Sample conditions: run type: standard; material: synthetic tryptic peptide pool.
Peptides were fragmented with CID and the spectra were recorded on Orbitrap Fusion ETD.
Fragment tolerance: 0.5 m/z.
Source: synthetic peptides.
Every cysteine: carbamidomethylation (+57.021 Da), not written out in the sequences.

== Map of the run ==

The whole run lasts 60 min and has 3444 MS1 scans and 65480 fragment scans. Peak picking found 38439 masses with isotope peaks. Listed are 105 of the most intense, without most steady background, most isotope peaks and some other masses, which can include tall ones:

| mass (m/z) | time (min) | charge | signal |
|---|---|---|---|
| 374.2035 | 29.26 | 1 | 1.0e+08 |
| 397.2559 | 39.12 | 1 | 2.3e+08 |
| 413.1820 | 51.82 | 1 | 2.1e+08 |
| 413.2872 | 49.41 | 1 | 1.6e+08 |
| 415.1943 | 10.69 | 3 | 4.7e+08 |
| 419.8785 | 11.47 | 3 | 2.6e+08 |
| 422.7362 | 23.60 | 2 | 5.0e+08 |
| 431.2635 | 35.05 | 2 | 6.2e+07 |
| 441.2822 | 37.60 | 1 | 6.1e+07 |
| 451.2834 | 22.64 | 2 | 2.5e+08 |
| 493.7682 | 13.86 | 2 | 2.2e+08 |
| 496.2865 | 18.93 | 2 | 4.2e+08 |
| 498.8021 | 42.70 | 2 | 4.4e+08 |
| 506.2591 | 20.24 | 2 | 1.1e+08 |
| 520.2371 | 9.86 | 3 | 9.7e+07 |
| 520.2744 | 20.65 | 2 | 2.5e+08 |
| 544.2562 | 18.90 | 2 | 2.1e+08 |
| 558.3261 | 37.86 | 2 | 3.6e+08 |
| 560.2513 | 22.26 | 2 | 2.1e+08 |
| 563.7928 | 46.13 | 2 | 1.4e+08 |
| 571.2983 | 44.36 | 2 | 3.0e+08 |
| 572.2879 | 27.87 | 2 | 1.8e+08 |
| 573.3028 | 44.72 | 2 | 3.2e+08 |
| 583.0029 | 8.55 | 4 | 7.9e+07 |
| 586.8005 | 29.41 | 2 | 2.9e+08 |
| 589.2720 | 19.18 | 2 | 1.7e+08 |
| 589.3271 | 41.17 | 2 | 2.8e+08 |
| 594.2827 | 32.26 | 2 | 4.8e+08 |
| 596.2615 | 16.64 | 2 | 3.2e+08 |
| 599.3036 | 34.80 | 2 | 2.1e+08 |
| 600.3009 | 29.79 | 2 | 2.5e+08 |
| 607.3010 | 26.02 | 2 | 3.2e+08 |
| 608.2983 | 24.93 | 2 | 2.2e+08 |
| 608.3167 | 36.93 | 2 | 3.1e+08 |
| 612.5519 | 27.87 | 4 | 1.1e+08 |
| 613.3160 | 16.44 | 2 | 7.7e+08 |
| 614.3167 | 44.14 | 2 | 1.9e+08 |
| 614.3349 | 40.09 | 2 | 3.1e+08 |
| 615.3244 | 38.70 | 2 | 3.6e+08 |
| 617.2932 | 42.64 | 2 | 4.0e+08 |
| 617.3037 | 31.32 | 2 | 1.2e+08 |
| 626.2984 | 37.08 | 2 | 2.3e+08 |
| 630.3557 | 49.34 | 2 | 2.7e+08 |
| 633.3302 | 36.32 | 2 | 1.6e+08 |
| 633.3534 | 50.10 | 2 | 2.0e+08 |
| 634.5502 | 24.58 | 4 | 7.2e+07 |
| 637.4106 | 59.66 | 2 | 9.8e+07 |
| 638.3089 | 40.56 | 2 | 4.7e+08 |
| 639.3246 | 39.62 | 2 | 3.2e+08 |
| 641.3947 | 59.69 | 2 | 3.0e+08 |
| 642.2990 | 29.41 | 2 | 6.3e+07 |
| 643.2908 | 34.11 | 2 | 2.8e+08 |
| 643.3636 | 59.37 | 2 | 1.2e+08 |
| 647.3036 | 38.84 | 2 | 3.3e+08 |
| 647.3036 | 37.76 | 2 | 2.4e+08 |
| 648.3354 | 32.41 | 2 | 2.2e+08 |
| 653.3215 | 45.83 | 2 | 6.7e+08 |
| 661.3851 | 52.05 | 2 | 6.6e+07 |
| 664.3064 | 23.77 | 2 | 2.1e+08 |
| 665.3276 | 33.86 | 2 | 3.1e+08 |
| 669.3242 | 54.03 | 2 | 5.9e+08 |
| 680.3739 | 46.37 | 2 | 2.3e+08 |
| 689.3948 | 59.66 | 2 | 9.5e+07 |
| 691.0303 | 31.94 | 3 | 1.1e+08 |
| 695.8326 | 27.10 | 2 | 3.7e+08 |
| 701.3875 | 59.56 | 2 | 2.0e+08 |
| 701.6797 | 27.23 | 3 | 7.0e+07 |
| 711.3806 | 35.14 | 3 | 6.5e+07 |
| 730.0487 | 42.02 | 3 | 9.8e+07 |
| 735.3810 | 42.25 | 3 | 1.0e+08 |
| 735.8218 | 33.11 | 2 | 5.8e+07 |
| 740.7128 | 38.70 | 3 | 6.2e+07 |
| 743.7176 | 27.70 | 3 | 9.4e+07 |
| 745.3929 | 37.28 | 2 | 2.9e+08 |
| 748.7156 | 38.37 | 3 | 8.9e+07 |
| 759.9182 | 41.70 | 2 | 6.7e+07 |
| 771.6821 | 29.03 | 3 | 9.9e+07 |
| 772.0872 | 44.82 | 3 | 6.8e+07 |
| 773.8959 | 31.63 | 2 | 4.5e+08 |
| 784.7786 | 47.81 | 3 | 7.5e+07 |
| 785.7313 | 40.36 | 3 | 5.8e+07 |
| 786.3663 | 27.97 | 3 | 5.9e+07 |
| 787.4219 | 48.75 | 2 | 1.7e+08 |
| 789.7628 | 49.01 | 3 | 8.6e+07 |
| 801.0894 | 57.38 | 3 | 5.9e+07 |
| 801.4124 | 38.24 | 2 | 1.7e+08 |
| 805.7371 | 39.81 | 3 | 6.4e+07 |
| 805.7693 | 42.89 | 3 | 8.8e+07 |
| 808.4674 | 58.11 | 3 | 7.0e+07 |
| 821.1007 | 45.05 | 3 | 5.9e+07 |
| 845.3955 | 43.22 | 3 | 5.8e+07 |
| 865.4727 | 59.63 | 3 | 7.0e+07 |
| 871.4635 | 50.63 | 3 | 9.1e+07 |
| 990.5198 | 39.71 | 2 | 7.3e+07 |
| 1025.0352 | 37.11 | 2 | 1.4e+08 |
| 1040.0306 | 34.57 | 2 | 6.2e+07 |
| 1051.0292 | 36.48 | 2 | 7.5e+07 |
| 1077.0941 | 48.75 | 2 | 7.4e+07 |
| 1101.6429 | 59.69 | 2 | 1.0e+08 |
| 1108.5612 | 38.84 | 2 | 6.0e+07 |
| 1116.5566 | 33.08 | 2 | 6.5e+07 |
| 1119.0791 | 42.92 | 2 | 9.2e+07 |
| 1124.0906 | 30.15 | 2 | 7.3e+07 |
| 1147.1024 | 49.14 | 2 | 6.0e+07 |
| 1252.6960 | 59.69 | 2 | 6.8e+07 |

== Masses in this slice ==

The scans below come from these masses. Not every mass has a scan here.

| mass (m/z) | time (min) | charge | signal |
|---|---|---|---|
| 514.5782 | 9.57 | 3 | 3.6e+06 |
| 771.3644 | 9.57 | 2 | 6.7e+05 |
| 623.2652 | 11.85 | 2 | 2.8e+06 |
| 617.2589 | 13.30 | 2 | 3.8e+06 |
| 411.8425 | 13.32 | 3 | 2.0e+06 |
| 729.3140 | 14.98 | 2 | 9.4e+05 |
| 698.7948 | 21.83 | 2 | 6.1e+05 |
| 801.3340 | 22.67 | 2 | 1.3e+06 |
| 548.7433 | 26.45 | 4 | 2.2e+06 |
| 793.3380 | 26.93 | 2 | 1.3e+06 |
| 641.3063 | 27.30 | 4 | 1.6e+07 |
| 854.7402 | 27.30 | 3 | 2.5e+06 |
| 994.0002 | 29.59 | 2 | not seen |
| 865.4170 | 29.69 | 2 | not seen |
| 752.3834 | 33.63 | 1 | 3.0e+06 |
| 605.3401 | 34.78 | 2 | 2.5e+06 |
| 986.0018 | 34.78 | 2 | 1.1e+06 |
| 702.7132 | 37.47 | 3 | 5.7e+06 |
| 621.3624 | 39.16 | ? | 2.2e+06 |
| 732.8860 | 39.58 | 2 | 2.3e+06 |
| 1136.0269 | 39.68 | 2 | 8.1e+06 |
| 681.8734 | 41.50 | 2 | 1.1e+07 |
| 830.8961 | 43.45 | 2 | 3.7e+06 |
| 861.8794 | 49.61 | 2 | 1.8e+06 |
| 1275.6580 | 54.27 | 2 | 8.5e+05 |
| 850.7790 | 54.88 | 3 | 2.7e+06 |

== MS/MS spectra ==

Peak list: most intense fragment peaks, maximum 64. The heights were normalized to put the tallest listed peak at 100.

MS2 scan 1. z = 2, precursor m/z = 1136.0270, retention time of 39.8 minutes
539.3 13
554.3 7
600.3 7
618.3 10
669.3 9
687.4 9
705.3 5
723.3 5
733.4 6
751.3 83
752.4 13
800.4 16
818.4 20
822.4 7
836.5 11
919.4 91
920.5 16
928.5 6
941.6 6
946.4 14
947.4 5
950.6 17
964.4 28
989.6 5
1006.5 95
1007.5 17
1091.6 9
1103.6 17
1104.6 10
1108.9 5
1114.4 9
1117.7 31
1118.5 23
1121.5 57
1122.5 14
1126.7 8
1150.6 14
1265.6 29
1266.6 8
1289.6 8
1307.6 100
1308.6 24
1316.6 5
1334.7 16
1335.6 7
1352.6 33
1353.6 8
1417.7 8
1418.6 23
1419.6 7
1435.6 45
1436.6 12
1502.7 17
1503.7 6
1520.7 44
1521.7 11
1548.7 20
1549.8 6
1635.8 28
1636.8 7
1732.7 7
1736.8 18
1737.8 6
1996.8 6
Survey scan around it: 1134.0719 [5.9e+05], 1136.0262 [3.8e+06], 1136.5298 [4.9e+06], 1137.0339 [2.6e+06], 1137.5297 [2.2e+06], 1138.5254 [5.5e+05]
Peak assignments: 539.3 is y4 | 751.3 is y6 | 822.4 is y7 | 919.4 is y8 | 1006.5 is y9 | 1121.5 is y10 | 1307.6 is y11 | 1435.6 is y12 | 1548.7 is y13 | 1635.8 is y14 | 1736.8 is y15 | 950.6 is y16²⁺ | 723.3 is b6 | 836.5 is b7 | 964.4 is b8 | 1150.6 is b9 | 1265.6 is b10 | 1352.6 is b11 | 1520.7 is b13 | 1732.7 is b15 | 1996.8 is b17 | 733.4 is y6-H2O | 989.6 is y9-NH3 | 1289.6 is y11-H2O | 1417.7 is y12-H2O | 1418.6 is y12-NH3 | 941.6 is y16-H2O²⁺ | 618.3 is b5-H2O | 705.3 is b6-H2O | 818.4 is b7-H2O | 946.4 is b8-H2O | 1334.7 is b11-H2O | 1502.7 is b13-H2O | 752.4 is y6 isotope | 920.5 is y8 isotope | 1007.5 is y9 isotope | 1122.5 is y10 isotope | 1266.6 is b10 isotope | 1308.6 is y11 isotope | 1353.6 is b11 isotope | 1419.6 is y12-NH3 isotope | 1436.6 is y12 isotope | 1521.7 is b13 isotope | 1549.8 is y13 isotope | 1636.8 is y14 isotope | 1737.8 is y15 isotope
Match: EEIYTSLQWDSPAPDTYQK - 0.99

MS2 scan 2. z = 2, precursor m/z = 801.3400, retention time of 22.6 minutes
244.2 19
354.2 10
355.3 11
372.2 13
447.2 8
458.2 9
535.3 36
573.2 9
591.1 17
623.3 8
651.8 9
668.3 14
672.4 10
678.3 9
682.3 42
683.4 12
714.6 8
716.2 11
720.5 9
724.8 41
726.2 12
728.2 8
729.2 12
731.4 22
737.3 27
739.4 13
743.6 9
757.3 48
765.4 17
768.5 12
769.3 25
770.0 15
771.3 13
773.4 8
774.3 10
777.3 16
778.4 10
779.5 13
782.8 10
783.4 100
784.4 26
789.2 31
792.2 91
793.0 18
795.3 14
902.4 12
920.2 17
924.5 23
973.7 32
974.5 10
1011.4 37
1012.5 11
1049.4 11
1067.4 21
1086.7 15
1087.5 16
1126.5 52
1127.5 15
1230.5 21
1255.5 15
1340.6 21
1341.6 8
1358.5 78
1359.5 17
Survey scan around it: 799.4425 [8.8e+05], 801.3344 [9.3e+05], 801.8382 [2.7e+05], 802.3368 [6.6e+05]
Peak assignments: 244.2 is y2 | 372.2 is y3 | 535.3 is y4 | 682.3 is y5 | 795.3 is y6 | 924.5 is y7 | 1011.4 is y8 | 1126.5 is y9 | 1255.5 is y10 | 729.2 is y12²⁺ | 591.1 is b6 | 678.3 is b7 | 920.2 is b9 | 1067.4 is b10 | 1230.5 is b11 | 1358.5 is b12 | 354.2 is y3-H2O | 458.2 is b5-H2O | 573.2 is b6-H2O | 789.2 is b8-H2O | 902.4 is b9-H2O | 1049.4 is b10-H2O | 1340.6 is b12-H2O | 792.2 is p-H2O²⁺ | 683.4 is y5 isotope | 1012.5 is y8 isotope | 1127.5 is y9 isotope | 1359.5 is b12 isotope
Match: GSDSEDSELM(ox)YQPK - 0.99

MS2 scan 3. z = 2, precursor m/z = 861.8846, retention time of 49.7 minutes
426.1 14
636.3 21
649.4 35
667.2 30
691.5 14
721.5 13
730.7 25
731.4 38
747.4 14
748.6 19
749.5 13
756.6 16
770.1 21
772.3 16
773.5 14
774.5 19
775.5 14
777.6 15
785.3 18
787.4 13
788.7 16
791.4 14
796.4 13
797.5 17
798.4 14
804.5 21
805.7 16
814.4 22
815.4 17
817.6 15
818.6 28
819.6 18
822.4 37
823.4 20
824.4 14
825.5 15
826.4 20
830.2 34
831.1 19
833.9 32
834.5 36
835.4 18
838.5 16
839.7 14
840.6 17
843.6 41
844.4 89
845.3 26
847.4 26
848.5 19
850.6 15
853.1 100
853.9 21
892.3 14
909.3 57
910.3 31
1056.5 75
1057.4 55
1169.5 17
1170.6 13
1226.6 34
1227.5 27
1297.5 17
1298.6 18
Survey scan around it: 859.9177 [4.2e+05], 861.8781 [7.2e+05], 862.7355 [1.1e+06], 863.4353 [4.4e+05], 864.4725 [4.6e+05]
Peak assignments: 636.3 is y5 | 822.4 is y6 | 909.3 is y7 | 1056.5 is y8 | 1169.5 is y9 | 1226.6 is y10 | 1297.5 is y11 | 649.4 is y11²⁺ | 804.5 is y13²⁺ | 426.1 is b3 | 667.2 is b6 | 814.4 is b7 | 796.4 is b7-H2O | 853.1 is p-H2O²⁺ | 823.4 is y6 isotope | 910.3 is y7 isotope | 1057.4 is y8 isotope | 1170.6 is y9 isotope | 1227.5 is y10 isotope
Match: DFYAGLFSWDEVHH - 0.99

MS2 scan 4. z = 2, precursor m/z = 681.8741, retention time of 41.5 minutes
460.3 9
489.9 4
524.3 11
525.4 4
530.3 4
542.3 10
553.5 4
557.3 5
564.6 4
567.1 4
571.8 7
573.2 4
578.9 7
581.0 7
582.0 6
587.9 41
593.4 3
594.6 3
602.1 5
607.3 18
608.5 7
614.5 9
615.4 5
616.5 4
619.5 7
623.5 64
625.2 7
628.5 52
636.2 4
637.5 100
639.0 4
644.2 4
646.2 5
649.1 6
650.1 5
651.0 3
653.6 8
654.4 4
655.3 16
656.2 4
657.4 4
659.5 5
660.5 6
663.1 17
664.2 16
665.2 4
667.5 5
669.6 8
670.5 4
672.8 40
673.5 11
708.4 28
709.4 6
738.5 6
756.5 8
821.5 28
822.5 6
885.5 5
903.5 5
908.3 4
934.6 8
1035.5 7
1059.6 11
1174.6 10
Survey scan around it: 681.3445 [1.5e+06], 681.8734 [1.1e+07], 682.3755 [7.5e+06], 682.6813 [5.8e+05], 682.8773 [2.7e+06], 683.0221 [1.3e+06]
Peak assignments: 460.3 is y4 | 607.3 is y5 | 708.4 is y6 | 821.5 is y7 | 934.6 is y8 | 1035.5 is y9 | 542.3 is b6 | 655.3 is b7 | 756.5 is b8 | 903.5 is b9 | 1059.6 is b10 | 1174.6 is b11 | 587.9 is b11²⁺ | 524.3 is b6-H2O | 738.5 is b8-H2O | 885.5 is b9-H2O | 628.5 is b12-H2O²⁺ | 637.5 is b12²⁺ or y12-H2O²⁺ | 672.8 is p-H2O²⁺ | 608.5 is y5 isotope | 656.2 is b7 isotope | 709.4 is y6 isotope | 822.5 is y7 isotope
Match: AGAQTLLTFRDVA - 0.99

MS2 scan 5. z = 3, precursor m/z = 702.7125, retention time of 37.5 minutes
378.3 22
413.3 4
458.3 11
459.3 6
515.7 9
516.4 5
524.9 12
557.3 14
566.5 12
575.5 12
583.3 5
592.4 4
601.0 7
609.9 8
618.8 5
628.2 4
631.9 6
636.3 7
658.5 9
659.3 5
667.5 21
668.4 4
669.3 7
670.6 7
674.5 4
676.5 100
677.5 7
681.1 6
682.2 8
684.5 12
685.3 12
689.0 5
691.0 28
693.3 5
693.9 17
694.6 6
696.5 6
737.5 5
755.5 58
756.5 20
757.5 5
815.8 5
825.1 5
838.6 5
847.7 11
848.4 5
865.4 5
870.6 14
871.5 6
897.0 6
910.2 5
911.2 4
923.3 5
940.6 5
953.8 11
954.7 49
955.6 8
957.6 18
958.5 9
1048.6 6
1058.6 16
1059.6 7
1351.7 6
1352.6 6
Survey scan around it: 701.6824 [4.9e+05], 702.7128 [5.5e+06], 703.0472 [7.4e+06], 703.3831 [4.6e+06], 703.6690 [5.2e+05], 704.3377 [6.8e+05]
Peak assignments: 458.3 is y4 | 557.3 is y5 | 658.5 is y6 | 755.5 is y7 | 378.3 is y7²⁺ | 870.6 is y8 | 957.6 is y9 | 1058.6 is y10 | 693.9 is y13²⁺ | 847.7 is y16²⁺ | 897.0 is y17²⁺ | 954.7 is y18²⁺ | 413.3 is b4 | 583.3 is b6 | 1048.6 is b10 | 524.9 is b10²⁺ | 575.5 is b11²⁺ | 618.8 is b12²⁺ | 1351.7 is b13 | 676.5 is b13²⁺ | 825.1 is b16²⁺ | 910.2 is b18²⁺ | 737.5 is y7-H2O | 515.7 is b10-H2O²⁺ | 566.5 is b11-H2O²⁺ | 609.9 is b12-H2O²⁺ | 667.5 is b13-H2O²⁺ | 659.3 is y6 isotope | 756.5 is y7 isotope | 871.5 is y8 isotope | 958.5 is y9 isotope | 1059.6 is y10 isotope | 1352.6 is b13 isotope
Match: TPDVGLHQSLTSDPTVAVLR - 0.99

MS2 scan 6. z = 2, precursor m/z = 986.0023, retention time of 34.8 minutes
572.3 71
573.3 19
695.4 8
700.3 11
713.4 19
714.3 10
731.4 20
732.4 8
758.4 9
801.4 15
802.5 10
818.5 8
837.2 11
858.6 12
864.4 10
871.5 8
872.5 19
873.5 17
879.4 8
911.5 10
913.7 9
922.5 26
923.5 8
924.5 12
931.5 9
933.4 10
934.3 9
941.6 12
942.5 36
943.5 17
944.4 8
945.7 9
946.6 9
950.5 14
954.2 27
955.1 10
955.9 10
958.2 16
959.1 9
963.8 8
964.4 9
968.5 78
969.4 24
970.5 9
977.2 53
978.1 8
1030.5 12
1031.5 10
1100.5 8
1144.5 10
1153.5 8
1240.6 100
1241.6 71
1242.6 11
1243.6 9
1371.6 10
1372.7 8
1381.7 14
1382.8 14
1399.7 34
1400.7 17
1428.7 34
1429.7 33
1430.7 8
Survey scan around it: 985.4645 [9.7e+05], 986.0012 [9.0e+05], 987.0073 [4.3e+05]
Peak assignments: 572.3 is y6 | 700.3 is y7 | 801.4 is y8 | 872.5 is y9 | 1030.5 is y11 | 1240.6 is y13 | 1371.6 is y14 | 1428.7 is y15 | 858.6 is y18²⁺ | 942.5 is y20²⁺ | 731.4 is b8 | 941.6 is b10 | 1399.7 is b15 | 713.4 is b8-H2O | 1153.5 is b13-NH3 | 1381.7 is b15-H2O | 977.2 is p-H2O²⁺ | 573.3 is y6 isotope | 714.3 is b8-H2O isotope | 732.4 is b8 isotope | 802.5 is y8 isotope | 1241.6 is y13 isotope | 1372.7 is y14 isotope | 1400.7 is b15 isotope | 1429.7 is y15 isotope
Match: SPATSVGMPLSAATQPGSVGR - 0.99

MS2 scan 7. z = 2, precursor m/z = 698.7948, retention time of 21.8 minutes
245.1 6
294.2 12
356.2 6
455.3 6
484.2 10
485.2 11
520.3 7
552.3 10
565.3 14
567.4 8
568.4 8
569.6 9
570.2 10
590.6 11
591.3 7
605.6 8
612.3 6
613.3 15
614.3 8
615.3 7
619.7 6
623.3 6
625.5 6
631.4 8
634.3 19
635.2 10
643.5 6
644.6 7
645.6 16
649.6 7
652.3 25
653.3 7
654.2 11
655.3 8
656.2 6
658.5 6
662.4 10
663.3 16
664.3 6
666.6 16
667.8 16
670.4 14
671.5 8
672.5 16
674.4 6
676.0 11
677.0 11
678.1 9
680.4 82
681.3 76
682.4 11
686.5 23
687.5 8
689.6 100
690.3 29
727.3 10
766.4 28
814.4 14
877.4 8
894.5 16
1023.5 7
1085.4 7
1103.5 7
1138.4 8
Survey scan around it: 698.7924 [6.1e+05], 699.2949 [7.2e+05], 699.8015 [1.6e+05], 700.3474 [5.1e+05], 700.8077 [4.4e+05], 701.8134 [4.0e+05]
Peak assignments: 294.2 is y2 | 565.3 is y5 | 652.3 is y6 | 766.4 is y7 | 894.5 is y8 | 1023.5 is y9 | 1138.4 is y10 | 570.2 is y10²⁺ | 631.4 is b5 | 1103.5 is b10 | 877.4 is y8-NH3 | 356.2 is b3-H2O | 485.2 is b4-H2O | 613.3 is b5-H2O | 727.3 is b6-H2O | 814.4 is b7-H2O | 1085.4 is b10-H2O | 634.3 is y6-H2O or y11²⁺ | 689.6 is p-H2O²⁺ | 653.3 is y6 isotope
Match: EEDEQNSGDVFK - 0.99

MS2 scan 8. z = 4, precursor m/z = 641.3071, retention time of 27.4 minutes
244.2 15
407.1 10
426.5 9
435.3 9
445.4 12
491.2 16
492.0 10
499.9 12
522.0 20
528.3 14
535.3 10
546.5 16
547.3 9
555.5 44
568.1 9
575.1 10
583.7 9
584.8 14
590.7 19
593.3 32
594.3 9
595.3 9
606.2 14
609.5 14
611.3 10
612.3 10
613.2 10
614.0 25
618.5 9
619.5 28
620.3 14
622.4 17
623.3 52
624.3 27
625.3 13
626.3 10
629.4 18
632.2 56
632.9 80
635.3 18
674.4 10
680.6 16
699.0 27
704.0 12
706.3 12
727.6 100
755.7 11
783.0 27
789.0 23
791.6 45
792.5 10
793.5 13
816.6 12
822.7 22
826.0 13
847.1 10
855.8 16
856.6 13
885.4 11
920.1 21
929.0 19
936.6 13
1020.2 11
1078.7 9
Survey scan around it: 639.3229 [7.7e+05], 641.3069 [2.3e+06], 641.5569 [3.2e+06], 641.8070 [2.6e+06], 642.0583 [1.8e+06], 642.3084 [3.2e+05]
Peak assignments: 244.2 is y2 | 407.1 is y3 | 593.3 is y5 | 793.5 is y7 | 568.1 is y10²⁺ | 699.0 is y12²⁺ | 727.6 is y13²⁺ | 791.6 is y14²⁺ | 435.3 is b4 | 491.2 is b8²⁺ | 555.5 is b9²⁺ | 583.7 is b10²⁺ | 885.4 is b15²⁺ | 929.0 is b16²⁺ | 1078.7 is b19²⁺ | 674.4 is b6-H2O | 594.3 is y5 isotope
Match: PTVHQECEQGFDRNASLSVYPK - 0.99

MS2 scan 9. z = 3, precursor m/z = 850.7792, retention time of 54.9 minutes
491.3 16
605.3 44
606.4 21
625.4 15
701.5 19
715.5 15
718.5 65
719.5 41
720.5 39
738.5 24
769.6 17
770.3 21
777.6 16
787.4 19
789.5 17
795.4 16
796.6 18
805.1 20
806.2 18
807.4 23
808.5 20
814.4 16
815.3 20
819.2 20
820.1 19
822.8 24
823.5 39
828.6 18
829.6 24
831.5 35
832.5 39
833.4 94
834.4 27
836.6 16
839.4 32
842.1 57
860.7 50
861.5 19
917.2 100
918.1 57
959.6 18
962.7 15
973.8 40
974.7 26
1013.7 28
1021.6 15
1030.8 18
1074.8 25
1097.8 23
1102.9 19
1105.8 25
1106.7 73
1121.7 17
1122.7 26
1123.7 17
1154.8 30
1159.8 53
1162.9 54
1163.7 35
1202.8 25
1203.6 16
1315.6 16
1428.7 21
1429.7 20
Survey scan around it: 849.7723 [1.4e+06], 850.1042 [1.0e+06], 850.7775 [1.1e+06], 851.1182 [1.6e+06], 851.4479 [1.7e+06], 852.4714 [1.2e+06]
Peak assignments: 491.3 is y5 | 605.3 is y6 | 718.5 is y7 | 831.5 is y8 | 959.6 is y9 | 1122.7 is y10 | 962.7 is y17²⁺ | 1162.9 is y20²⁺ | 1315.6 is b11 | 1428.7 is b12 | 796.6 is b13²⁺ | 860.7 is b14²⁺ | 917.2 is b15²⁺ | 973.8 is b16²⁺ | 1030.8 is b17²⁺ | 1102.9 is b19²⁺ | 1202.8 is b21²⁺ | 701.5 is y7-NH3 | 814.4 is y8-NH3 | 738.5 is b6-H2O | 787.4 is b13-H2O²⁺ | 1021.6 is b17-H2O²⁺ | 606.4 is y6 isotope | 1123.7 is y10 isotope | 1429.7 is b12 isotope
Match: ILIWTEDGHSYIYQLLNSGLSK - 0.99

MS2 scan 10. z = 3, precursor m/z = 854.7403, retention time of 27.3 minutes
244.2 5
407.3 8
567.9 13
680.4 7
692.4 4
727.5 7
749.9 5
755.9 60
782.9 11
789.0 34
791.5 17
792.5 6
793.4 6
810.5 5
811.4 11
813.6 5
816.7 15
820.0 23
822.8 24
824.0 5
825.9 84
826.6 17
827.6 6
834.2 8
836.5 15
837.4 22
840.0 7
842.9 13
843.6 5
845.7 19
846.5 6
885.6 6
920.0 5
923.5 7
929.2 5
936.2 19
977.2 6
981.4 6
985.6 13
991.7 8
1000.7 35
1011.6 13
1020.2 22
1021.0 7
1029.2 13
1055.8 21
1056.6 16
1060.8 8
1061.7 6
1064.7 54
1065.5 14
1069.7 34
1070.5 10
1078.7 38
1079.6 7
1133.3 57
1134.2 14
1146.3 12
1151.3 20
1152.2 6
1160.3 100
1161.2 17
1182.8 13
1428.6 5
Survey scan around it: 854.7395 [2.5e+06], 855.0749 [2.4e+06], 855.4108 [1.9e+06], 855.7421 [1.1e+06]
The same neutral mass as scan 8, at another charge and at about the same time. The peaks in common include scan 8's b16²⁺, b19²⁺, y2, y3, y7, y10²⁺, y13²⁺ and y14²⁺.
Peak assignments: 244.2 is y2 | 407.3 is y3 | 793.4 is y7 | 567.9 is y10²⁺ | 727.5 is y13²⁺ | 791.5 is y14²⁺ | 936.2 is y16²⁺ | 1000.7 is y17²⁺ | 1064.7 is y18²⁺ | 1133.3 is y19²⁺ | 755.9 is y19³⁺ | 1182.8 is y20²⁺ | 789.0 is y20³⁺ | 822.8 is y21³⁺ | 692.4 is b6 | 981.4 is b8 | 1428.6 is b12 | 885.6 is b15²⁺ | 929.2 is b16²⁺ | 985.6 is b17²⁺ | 1029.2 is b18²⁺ | 1078.7 is b19²⁺ | 1160.3 is b20²⁺ | 991.7 is y17-H2O²⁺ | 920.0 is b16-H2O²⁺ | 1020.2 is b18-H2O²⁺ | 1069.7 is b19-H2O²⁺ | 1151.3 is b20-H2O²⁺
Match: PTVHQECEQGFDRNASLSVYPK - 0.99

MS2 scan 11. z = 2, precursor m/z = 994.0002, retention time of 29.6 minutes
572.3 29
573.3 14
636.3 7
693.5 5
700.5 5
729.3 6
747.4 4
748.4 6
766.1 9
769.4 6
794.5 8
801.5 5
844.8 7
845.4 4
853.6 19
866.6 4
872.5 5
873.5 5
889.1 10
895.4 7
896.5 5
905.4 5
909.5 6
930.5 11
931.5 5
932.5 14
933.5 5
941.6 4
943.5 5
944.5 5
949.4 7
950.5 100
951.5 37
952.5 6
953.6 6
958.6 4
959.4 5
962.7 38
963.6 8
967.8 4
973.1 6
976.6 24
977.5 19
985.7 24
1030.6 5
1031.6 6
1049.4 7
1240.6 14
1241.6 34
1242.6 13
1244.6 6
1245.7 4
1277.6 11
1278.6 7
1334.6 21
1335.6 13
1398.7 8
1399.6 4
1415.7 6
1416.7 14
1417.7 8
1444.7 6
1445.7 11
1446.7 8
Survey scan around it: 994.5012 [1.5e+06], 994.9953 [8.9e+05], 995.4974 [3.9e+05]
Relative to scan 6, the neutral mass is about 16.00 Da heavier. Shared peaks include scan 6's y7, y8, y9, y11 and y13. Moved by the same mass, divided by the ion's charge: that scan's b8 to 747.4, b15 to 1415.7, y15 to 1444.7, y18²⁺ to 866.6, y20²⁺ to 950.5.
Peak assignments: 700.5 is y7 | 801.5 is y8 | 872.5 is y9 | 943.5 is y10 | 1030.6 is y11 | 1240.6 is y13 | 1444.7 is y15 | 866.6 is y18²⁺ | 950.5 is y20²⁺ | 747.4 is b8 | 1415.7 is b15 | 729.3 is b8-H2O | 1398.7 is b15-NH3 | 572.3 is y6 or a7 | 1399.6 is b15-NH3 isotope
Match: SPATSVGM(ox)PLSAATQPGSVGR - 0.99

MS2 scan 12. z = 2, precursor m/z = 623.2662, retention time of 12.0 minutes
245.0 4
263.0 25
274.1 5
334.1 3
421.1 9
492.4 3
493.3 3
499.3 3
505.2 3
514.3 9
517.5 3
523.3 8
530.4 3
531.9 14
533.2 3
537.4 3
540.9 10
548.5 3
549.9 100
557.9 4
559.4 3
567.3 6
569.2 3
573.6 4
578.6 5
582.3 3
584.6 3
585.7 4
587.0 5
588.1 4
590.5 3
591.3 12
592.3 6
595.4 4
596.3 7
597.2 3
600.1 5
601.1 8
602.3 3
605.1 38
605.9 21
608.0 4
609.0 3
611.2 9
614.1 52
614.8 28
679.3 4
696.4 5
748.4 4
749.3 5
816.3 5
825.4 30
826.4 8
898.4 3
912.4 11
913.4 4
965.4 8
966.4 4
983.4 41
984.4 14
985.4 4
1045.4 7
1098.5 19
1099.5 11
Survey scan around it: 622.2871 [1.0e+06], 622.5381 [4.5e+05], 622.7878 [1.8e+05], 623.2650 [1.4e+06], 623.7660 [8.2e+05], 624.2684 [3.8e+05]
Peak assignments: 263.0 is y2 | 334.1 is y3 | 421.1 is y4 | 816.3 is y7 | 1045.4 is y9 | 523.3 is y9²⁺ | 567.3 is b5 | 696.4 is b6 | 825.4 is b7 | 912.4 is b8 | 983.4 is b9 | 1098.5 is b10 | 549.9 is b10²⁺ | 245.0 is y2-H2O | 514.3 is y9-H2O²⁺ | 965.4 is b9-H2O | 274.1 is a3 | 614.1 is p-H2O²⁺ | 826.4 is b7 isotope | 913.4 is b8 isotope | 984.4 is b9 isotope | 1099.5 is b10 isotope
Match: LSTQHEESADE - 0.99

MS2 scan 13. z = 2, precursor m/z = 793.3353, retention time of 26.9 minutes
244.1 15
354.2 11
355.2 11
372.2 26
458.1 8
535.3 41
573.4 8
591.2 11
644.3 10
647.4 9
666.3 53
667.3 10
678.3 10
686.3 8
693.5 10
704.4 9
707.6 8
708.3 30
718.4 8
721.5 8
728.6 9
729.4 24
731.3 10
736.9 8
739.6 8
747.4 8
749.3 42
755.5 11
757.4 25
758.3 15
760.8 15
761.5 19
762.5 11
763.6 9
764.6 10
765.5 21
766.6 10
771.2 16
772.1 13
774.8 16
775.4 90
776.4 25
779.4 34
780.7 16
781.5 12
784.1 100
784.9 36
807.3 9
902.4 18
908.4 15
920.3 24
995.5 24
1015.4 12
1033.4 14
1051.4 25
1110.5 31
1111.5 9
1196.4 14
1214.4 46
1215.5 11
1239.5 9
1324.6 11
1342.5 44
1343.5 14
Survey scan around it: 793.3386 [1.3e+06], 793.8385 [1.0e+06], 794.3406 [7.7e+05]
Compared with scan 2, the neutral mass is about 16.01 Da lighter. The peaks in common include scan 2's b6, b7, b9, y2, y3 and y4. Shifted by that mass: scan 2's b10 to 1051.4, b11 to 1214.4, b12 to 1342.5, y5 to 666.3, y6 to 779.4.
Peak assignments: 244.1 is y2 | 372.2 is y3 | 535.3 is y4 | 666.3 is y5 | 779.4 is y6 | 908.4 is y7 | 995.5 is y8 | 1110.5 is y9 | 1239.5 is y10 | 721.5 is y12²⁺ | 591.2 is b6 | 678.3 is b7 | 807.3 is b8 | 920.3 is b9 | 1051.4 is b10 | 1214.4 is b11 | 1342.5 is b12 | 354.2 is y3-H2O | 355.2 is y3-NH3 | 761.5 is y6-H2O | 458.1 is b5-H2O | 573.4 is b6-H2O | 902.4 is b9-H2O | 1033.4 is b10-H2O | 1196.4 is b11-H2O | 1324.6 is b12-H2O | 784.1 is p-H2O²⁺ | 667.3 is y5 isotope | 762.5 is y6-H2O isotope | 1111.5 is y9 isotope | 1215.5 is b11 isotope | 1343.5 is b12 isotope
Match: GSDSEDSELMYQPK - 0.99

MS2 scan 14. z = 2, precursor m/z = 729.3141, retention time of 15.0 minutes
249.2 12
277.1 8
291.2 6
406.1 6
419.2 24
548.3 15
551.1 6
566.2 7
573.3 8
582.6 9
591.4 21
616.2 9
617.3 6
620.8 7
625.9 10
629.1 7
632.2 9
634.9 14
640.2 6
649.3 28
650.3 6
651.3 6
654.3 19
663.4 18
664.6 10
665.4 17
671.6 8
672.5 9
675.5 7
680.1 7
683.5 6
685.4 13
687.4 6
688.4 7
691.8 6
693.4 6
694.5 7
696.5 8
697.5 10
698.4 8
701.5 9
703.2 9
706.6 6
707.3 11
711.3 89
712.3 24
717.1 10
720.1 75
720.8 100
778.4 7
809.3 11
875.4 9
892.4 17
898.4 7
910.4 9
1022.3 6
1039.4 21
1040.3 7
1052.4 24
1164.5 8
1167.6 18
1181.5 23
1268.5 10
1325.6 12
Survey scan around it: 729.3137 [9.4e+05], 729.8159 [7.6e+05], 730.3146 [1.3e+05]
Peak assignments: 291.2 is y3 | 419.2 is y4 | 649.3 is y6 | 778.4 is y7 | 892.4 is y8 | 1052.4 is y9 | 1181.5 is y10 | 591.4 is y10²⁺ | 277.1 is b2 | 406.1 is b3 | 566.2 is b4 | 809.3 is b6 | 910.4 is b7 | 1039.4 is b8 | 1167.6 is b9 | 1268.5 is b10 | 634.9 is b10²⁺ | 1325.6 is b11 | 632.2 is y6-NH3 | 875.4 is y8-NH3 | 1164.5 is y10-NH3 | 1022.3 is b8-NH3 | 249.2 is a2 | 548.3 is y5 or b4-H2O | 663.4 is b11²⁺ or b5-NH3 | 720.1 is p-H2O²⁺ | 650.3 is y6 isotope | 1040.3 is b8 isotope
Match: LYECNETEKTGN - 0.99

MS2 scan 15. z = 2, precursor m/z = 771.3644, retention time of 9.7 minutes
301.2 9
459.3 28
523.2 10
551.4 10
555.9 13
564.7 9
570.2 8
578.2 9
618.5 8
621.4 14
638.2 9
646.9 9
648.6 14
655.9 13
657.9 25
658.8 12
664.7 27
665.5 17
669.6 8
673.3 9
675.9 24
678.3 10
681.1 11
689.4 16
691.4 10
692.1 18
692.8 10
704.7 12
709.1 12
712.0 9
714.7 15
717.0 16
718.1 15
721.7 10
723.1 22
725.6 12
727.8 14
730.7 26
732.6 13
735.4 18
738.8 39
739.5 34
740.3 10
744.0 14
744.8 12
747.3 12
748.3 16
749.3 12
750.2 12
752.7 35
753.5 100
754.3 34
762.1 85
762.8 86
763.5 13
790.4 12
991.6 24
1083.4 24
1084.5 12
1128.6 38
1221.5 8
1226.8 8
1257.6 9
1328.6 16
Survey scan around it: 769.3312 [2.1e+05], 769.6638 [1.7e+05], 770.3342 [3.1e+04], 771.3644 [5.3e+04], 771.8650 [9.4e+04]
Peak assignments: 459.3 is y5 | 689.4 is y7 | 790.4 is y8 | 991.6 is y10 | 1128.6 is y11 | 1257.6 is y12 | 1328.6 is y13 | 551.4 is b5 | 638.2 is b6 | 1083.4 is b10 | 621.4 is b6-NH3 | 523.2 is a5 | 762.1 is p-H2O²⁺ | 1084.5 is b10 isotope
Match: NVAEHSNTTEGPTGK - 0.99

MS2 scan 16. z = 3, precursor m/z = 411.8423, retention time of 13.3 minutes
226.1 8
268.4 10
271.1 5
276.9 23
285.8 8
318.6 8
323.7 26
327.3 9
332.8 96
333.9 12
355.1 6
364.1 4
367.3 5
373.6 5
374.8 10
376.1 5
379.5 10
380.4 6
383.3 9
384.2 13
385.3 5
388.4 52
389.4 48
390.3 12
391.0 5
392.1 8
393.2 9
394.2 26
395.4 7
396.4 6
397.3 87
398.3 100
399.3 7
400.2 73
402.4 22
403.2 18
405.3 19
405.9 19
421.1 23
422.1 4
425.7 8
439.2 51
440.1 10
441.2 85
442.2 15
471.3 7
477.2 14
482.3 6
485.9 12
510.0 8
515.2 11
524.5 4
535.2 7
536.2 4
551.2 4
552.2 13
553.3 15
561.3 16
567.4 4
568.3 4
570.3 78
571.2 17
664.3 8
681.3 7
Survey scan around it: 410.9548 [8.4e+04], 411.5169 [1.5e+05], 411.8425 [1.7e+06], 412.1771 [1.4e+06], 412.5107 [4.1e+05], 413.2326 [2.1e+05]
Peak assignments: 271.1 is y2 | 384.2 is y3 | 441.2 is y4 | 570.3 is y5 | 285.8 is y5²⁺ | 398.3 is y7²⁺ | 439.2 is b4 | 664.3 is b6 | 332.8 is b6²⁺ | 397.3 is b7²⁺ | 425.7 is b8²⁺ | 482.3 is b9²⁺ | 681.3 is y6-NH3 | 421.1 is b4-H2O | 405.9 is p-H2O³⁺ | 422.1 is b4-H2O isotope | 440.1 is b4 isotope | 442.2 is y4 isotope | 571.2 is y5 isotope
Match: EHGDPQEGLHD - 0.99

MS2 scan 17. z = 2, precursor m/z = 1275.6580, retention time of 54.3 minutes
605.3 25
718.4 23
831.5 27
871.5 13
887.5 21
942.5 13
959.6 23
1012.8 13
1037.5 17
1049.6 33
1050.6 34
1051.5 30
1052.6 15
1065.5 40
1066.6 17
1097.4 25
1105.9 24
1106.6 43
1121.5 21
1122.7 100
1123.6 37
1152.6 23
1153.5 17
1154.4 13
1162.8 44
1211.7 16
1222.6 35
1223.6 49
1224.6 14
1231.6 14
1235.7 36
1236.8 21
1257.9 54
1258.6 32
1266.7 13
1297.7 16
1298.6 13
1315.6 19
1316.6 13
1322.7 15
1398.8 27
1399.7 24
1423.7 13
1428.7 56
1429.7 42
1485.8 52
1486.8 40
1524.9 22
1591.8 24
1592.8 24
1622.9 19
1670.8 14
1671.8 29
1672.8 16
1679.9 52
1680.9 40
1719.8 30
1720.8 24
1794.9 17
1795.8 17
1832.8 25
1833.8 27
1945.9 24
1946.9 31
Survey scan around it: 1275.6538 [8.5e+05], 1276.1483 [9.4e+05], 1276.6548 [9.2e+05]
The same neutral mass as scan 9, at another charge. The peaks in common include scan 9's b11, b12, y6, y7, y8, y9, y10 and y20²⁺.
Peak assignments: 605.3 is y6 | 718.4 is y7 | 831.5 is y8 | 959.6 is y9 | 1122.7 is y10 | 1235.7 is y11 | 1398.8 is y12 | 1485.8 is y13 | 1622.9 is y14 | 1679.9 is y15 | 1794.9 is y16 | 1162.8 is y20²⁺ | 871.5 is b7 | 1065.5 is b9 | 1152.6 is b10 | 1315.6 is b11 | 1428.7 is b12 | 1591.8 is b13 | 1719.8 is b14 | 1832.8 is b15 | 1945.9 is b16 | 942.5 is y9-NH3 | 1297.7 is b11-H2O | 1037.5 is a9 | 1266.7 is p-H2O²⁺ | 1066.6 is b9 isotope | 1123.6 is y10 isotope | 1153.5 is b10 isotope | 1236.8 is y11 isotope | 1298.6 is b11-H2O isotope | 1316.6 is b11 isotope | 1399.7 is y12 isotope | 1429.7 is b12 isotope | 1486.8 is y13 isotope | 1592.8 is b13 isotope | 1680.9 is y15 isotope | 1720.8 is b14 isotope | 1795.8 is y16 isotope | 1833.8 is b15 isotope | 1946.9 is b16 isotope
Match: ILIWTEDGHSYIYQLLNSGLSK - 0.90

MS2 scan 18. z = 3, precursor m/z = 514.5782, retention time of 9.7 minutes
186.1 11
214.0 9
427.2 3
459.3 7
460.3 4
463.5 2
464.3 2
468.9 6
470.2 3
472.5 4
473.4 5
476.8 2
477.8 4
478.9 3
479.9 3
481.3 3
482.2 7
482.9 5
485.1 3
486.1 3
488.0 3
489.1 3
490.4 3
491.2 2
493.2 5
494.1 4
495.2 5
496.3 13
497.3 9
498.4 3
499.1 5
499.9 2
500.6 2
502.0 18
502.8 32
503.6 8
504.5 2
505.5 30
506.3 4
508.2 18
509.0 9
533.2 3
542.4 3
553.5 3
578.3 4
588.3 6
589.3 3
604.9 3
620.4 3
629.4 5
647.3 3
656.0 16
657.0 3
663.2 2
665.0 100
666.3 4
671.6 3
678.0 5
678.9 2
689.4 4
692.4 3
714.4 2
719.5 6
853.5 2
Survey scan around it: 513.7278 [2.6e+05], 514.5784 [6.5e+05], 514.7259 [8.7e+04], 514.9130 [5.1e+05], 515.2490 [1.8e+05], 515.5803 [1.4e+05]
Peak assignments: 459.3 is y5 | 588.3 is y6 | 496.3 is y10²⁺ | 665.0 is y13²⁺ | 214.0 is b2 | 853.5 is b8 | 656.0 is y13-H2O²⁺ | 186.1 is a2 or y2-H2O | 589.3 is y6 isotope
Match: NVAEHSNTTEGPTGK - 0.99

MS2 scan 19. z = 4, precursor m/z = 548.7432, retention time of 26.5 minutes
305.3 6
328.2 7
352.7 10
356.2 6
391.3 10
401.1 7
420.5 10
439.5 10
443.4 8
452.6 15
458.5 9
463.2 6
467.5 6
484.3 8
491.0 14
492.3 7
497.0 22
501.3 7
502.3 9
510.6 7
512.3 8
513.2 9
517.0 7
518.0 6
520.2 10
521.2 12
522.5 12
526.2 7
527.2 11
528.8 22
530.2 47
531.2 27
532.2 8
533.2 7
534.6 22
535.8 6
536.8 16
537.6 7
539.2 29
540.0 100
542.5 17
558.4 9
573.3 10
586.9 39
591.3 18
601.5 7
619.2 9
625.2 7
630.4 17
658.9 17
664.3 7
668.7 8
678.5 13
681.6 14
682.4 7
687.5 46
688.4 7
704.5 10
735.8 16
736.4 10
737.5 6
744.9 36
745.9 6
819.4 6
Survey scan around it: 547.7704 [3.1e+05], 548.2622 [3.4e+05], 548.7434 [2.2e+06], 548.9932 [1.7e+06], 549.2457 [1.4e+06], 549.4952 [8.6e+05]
Peak assignments: 586.9 is y10²⁺ | 630.4 is y11²⁺ | 658.9 is y12²⁺ | 687.5 is y13²⁺ | 744.9 is y14²⁺ | 391.3 is b4 | 591.3 is b6 | 704.5 is b7 | 819.4 is b8 | 467.5 is b10²⁺ | 539.2 is b12²⁺ | 573.3 is b6-H2O | 530.2 is b12-H2O²⁺ or y8²⁺
Match: MGMASLLDGGSGGGDYHHHHR - 0.99

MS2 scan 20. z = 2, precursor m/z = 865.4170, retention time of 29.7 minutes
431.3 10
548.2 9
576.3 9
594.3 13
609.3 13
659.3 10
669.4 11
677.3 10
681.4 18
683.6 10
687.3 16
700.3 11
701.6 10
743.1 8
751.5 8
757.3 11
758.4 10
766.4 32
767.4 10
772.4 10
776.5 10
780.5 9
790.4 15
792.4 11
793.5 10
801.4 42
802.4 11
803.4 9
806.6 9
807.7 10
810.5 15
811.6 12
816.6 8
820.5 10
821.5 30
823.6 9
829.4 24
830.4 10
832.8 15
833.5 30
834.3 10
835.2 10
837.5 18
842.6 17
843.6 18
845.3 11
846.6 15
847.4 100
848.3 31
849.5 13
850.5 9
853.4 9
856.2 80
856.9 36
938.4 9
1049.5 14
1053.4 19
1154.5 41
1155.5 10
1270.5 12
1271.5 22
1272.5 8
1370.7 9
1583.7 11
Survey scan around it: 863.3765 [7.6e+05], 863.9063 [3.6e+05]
Peak assignments: 431.3 is y4 | 594.3 is y5 | 681.4 is y6 | 810.5 is y7 | 938.4 is y8 | 1053.4 is y9 | 1154.5 is y10 | 766.4 is y13²⁺ | 576.3 is b5 | 677.3 is b6 | 792.4 is b7 | 1049.5 is b9 | 1370.7 is b12 | 1583.7 is b14 | 659.3 is b6-H2O | 548.2 is a5 | 856.2 is p-H2O²⁺ | 1155.5 is y10 isotope
Match: VVYDVTDQESYANVK - 0.99

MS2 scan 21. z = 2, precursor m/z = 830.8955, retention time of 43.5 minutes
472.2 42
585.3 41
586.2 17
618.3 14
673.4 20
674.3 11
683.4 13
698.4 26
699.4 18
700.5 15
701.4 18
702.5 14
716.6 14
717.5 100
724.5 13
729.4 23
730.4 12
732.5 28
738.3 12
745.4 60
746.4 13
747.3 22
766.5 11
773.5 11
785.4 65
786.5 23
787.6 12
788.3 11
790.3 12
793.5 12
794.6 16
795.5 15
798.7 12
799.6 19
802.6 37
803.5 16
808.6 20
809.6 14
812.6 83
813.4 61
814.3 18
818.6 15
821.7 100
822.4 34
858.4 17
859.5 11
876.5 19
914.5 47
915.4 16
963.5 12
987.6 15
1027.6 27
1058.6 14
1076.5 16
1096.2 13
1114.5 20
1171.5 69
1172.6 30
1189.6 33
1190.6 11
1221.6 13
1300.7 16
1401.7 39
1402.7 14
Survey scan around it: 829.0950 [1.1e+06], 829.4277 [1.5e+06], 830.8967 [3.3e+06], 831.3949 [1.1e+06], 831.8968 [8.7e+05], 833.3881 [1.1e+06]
Peak assignments: 472.2 is y4 | 585.3 is y5 | 698.4 is y6 | 785.4 is y7 | 914.5 is y8 | 1027.6 is y9 | 1114.5 is y10 | 1171.5 is y11 | 1300.7 is y12 | 1401.7 is y13 | 701.4 is y13²⁺ | 747.3 is b7 | 876.5 is b8 | 963.5 is b9 | 1076.5 is b10 | 1189.6 is b11 | 729.4 is b7-H2O | 858.4 is b8-H2O | 1058.6 is b10-H2O | 821.7 is p-H2O²⁺ | 586.2 is y5 isotope | 730.4 is b7-H2O isotope | 786.5 is y7 isotope | 859.5 is b8-H2O isotope | 915.4 is y8 isotope | 1172.6 is y11 isotope | 1190.6 is b11 isotope | 1402.7 is y13 isotope
Match: CVTEGSLESLLNTTH - 0.99

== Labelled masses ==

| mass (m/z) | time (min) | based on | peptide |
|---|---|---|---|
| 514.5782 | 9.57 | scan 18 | NVAEHSNTTEGPTGK |
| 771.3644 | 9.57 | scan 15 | NVAEHSNTTEGPTGK |
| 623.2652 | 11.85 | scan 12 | LSTQHEESADE |
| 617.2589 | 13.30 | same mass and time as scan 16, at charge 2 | EHGDPQEGLHD |
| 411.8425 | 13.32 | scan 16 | EHGDPQEGLHD |
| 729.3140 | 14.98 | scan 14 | LYECNETEKTGN |
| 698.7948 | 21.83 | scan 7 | EEDEQNSGDVFK |
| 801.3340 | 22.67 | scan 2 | GSDSEDSELM(ox)YQPK |
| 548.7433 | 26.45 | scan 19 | MGMASLLDGGSGGGDYHHHHR |
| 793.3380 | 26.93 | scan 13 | GSDSEDSELMYQPK |
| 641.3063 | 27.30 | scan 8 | PTVHQECEQGFDRNASLSVYPK |
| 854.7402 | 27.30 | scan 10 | PTVHQECEQGFDRNASLSVYPK |
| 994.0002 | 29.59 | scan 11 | SPATSVGM(ox)PLSAATQPGSVGR |
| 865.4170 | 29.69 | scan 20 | VVYDVTDQESYANVK |
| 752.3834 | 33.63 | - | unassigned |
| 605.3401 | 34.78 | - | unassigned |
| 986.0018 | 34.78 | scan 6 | SPATSVGMPLSAATQPGSVGR |
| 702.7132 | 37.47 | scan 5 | TPDVGLHQSLTSDPTVAVLR |
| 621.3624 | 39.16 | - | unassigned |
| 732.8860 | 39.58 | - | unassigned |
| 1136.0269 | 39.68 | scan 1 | EEIYTSLQWDSPAPDTYQK |
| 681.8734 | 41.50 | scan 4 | AGAQTLLTFRDVA |
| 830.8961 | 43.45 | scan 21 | CVTEGSLESLLNTTH |
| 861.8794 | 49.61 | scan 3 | DFYAGLFSWDEVHH |
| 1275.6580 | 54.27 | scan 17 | ILIWTEDGHSYIYQLLNSGLSK |
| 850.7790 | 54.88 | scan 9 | ILIWTEDGHSYIYQLLNSGLSK |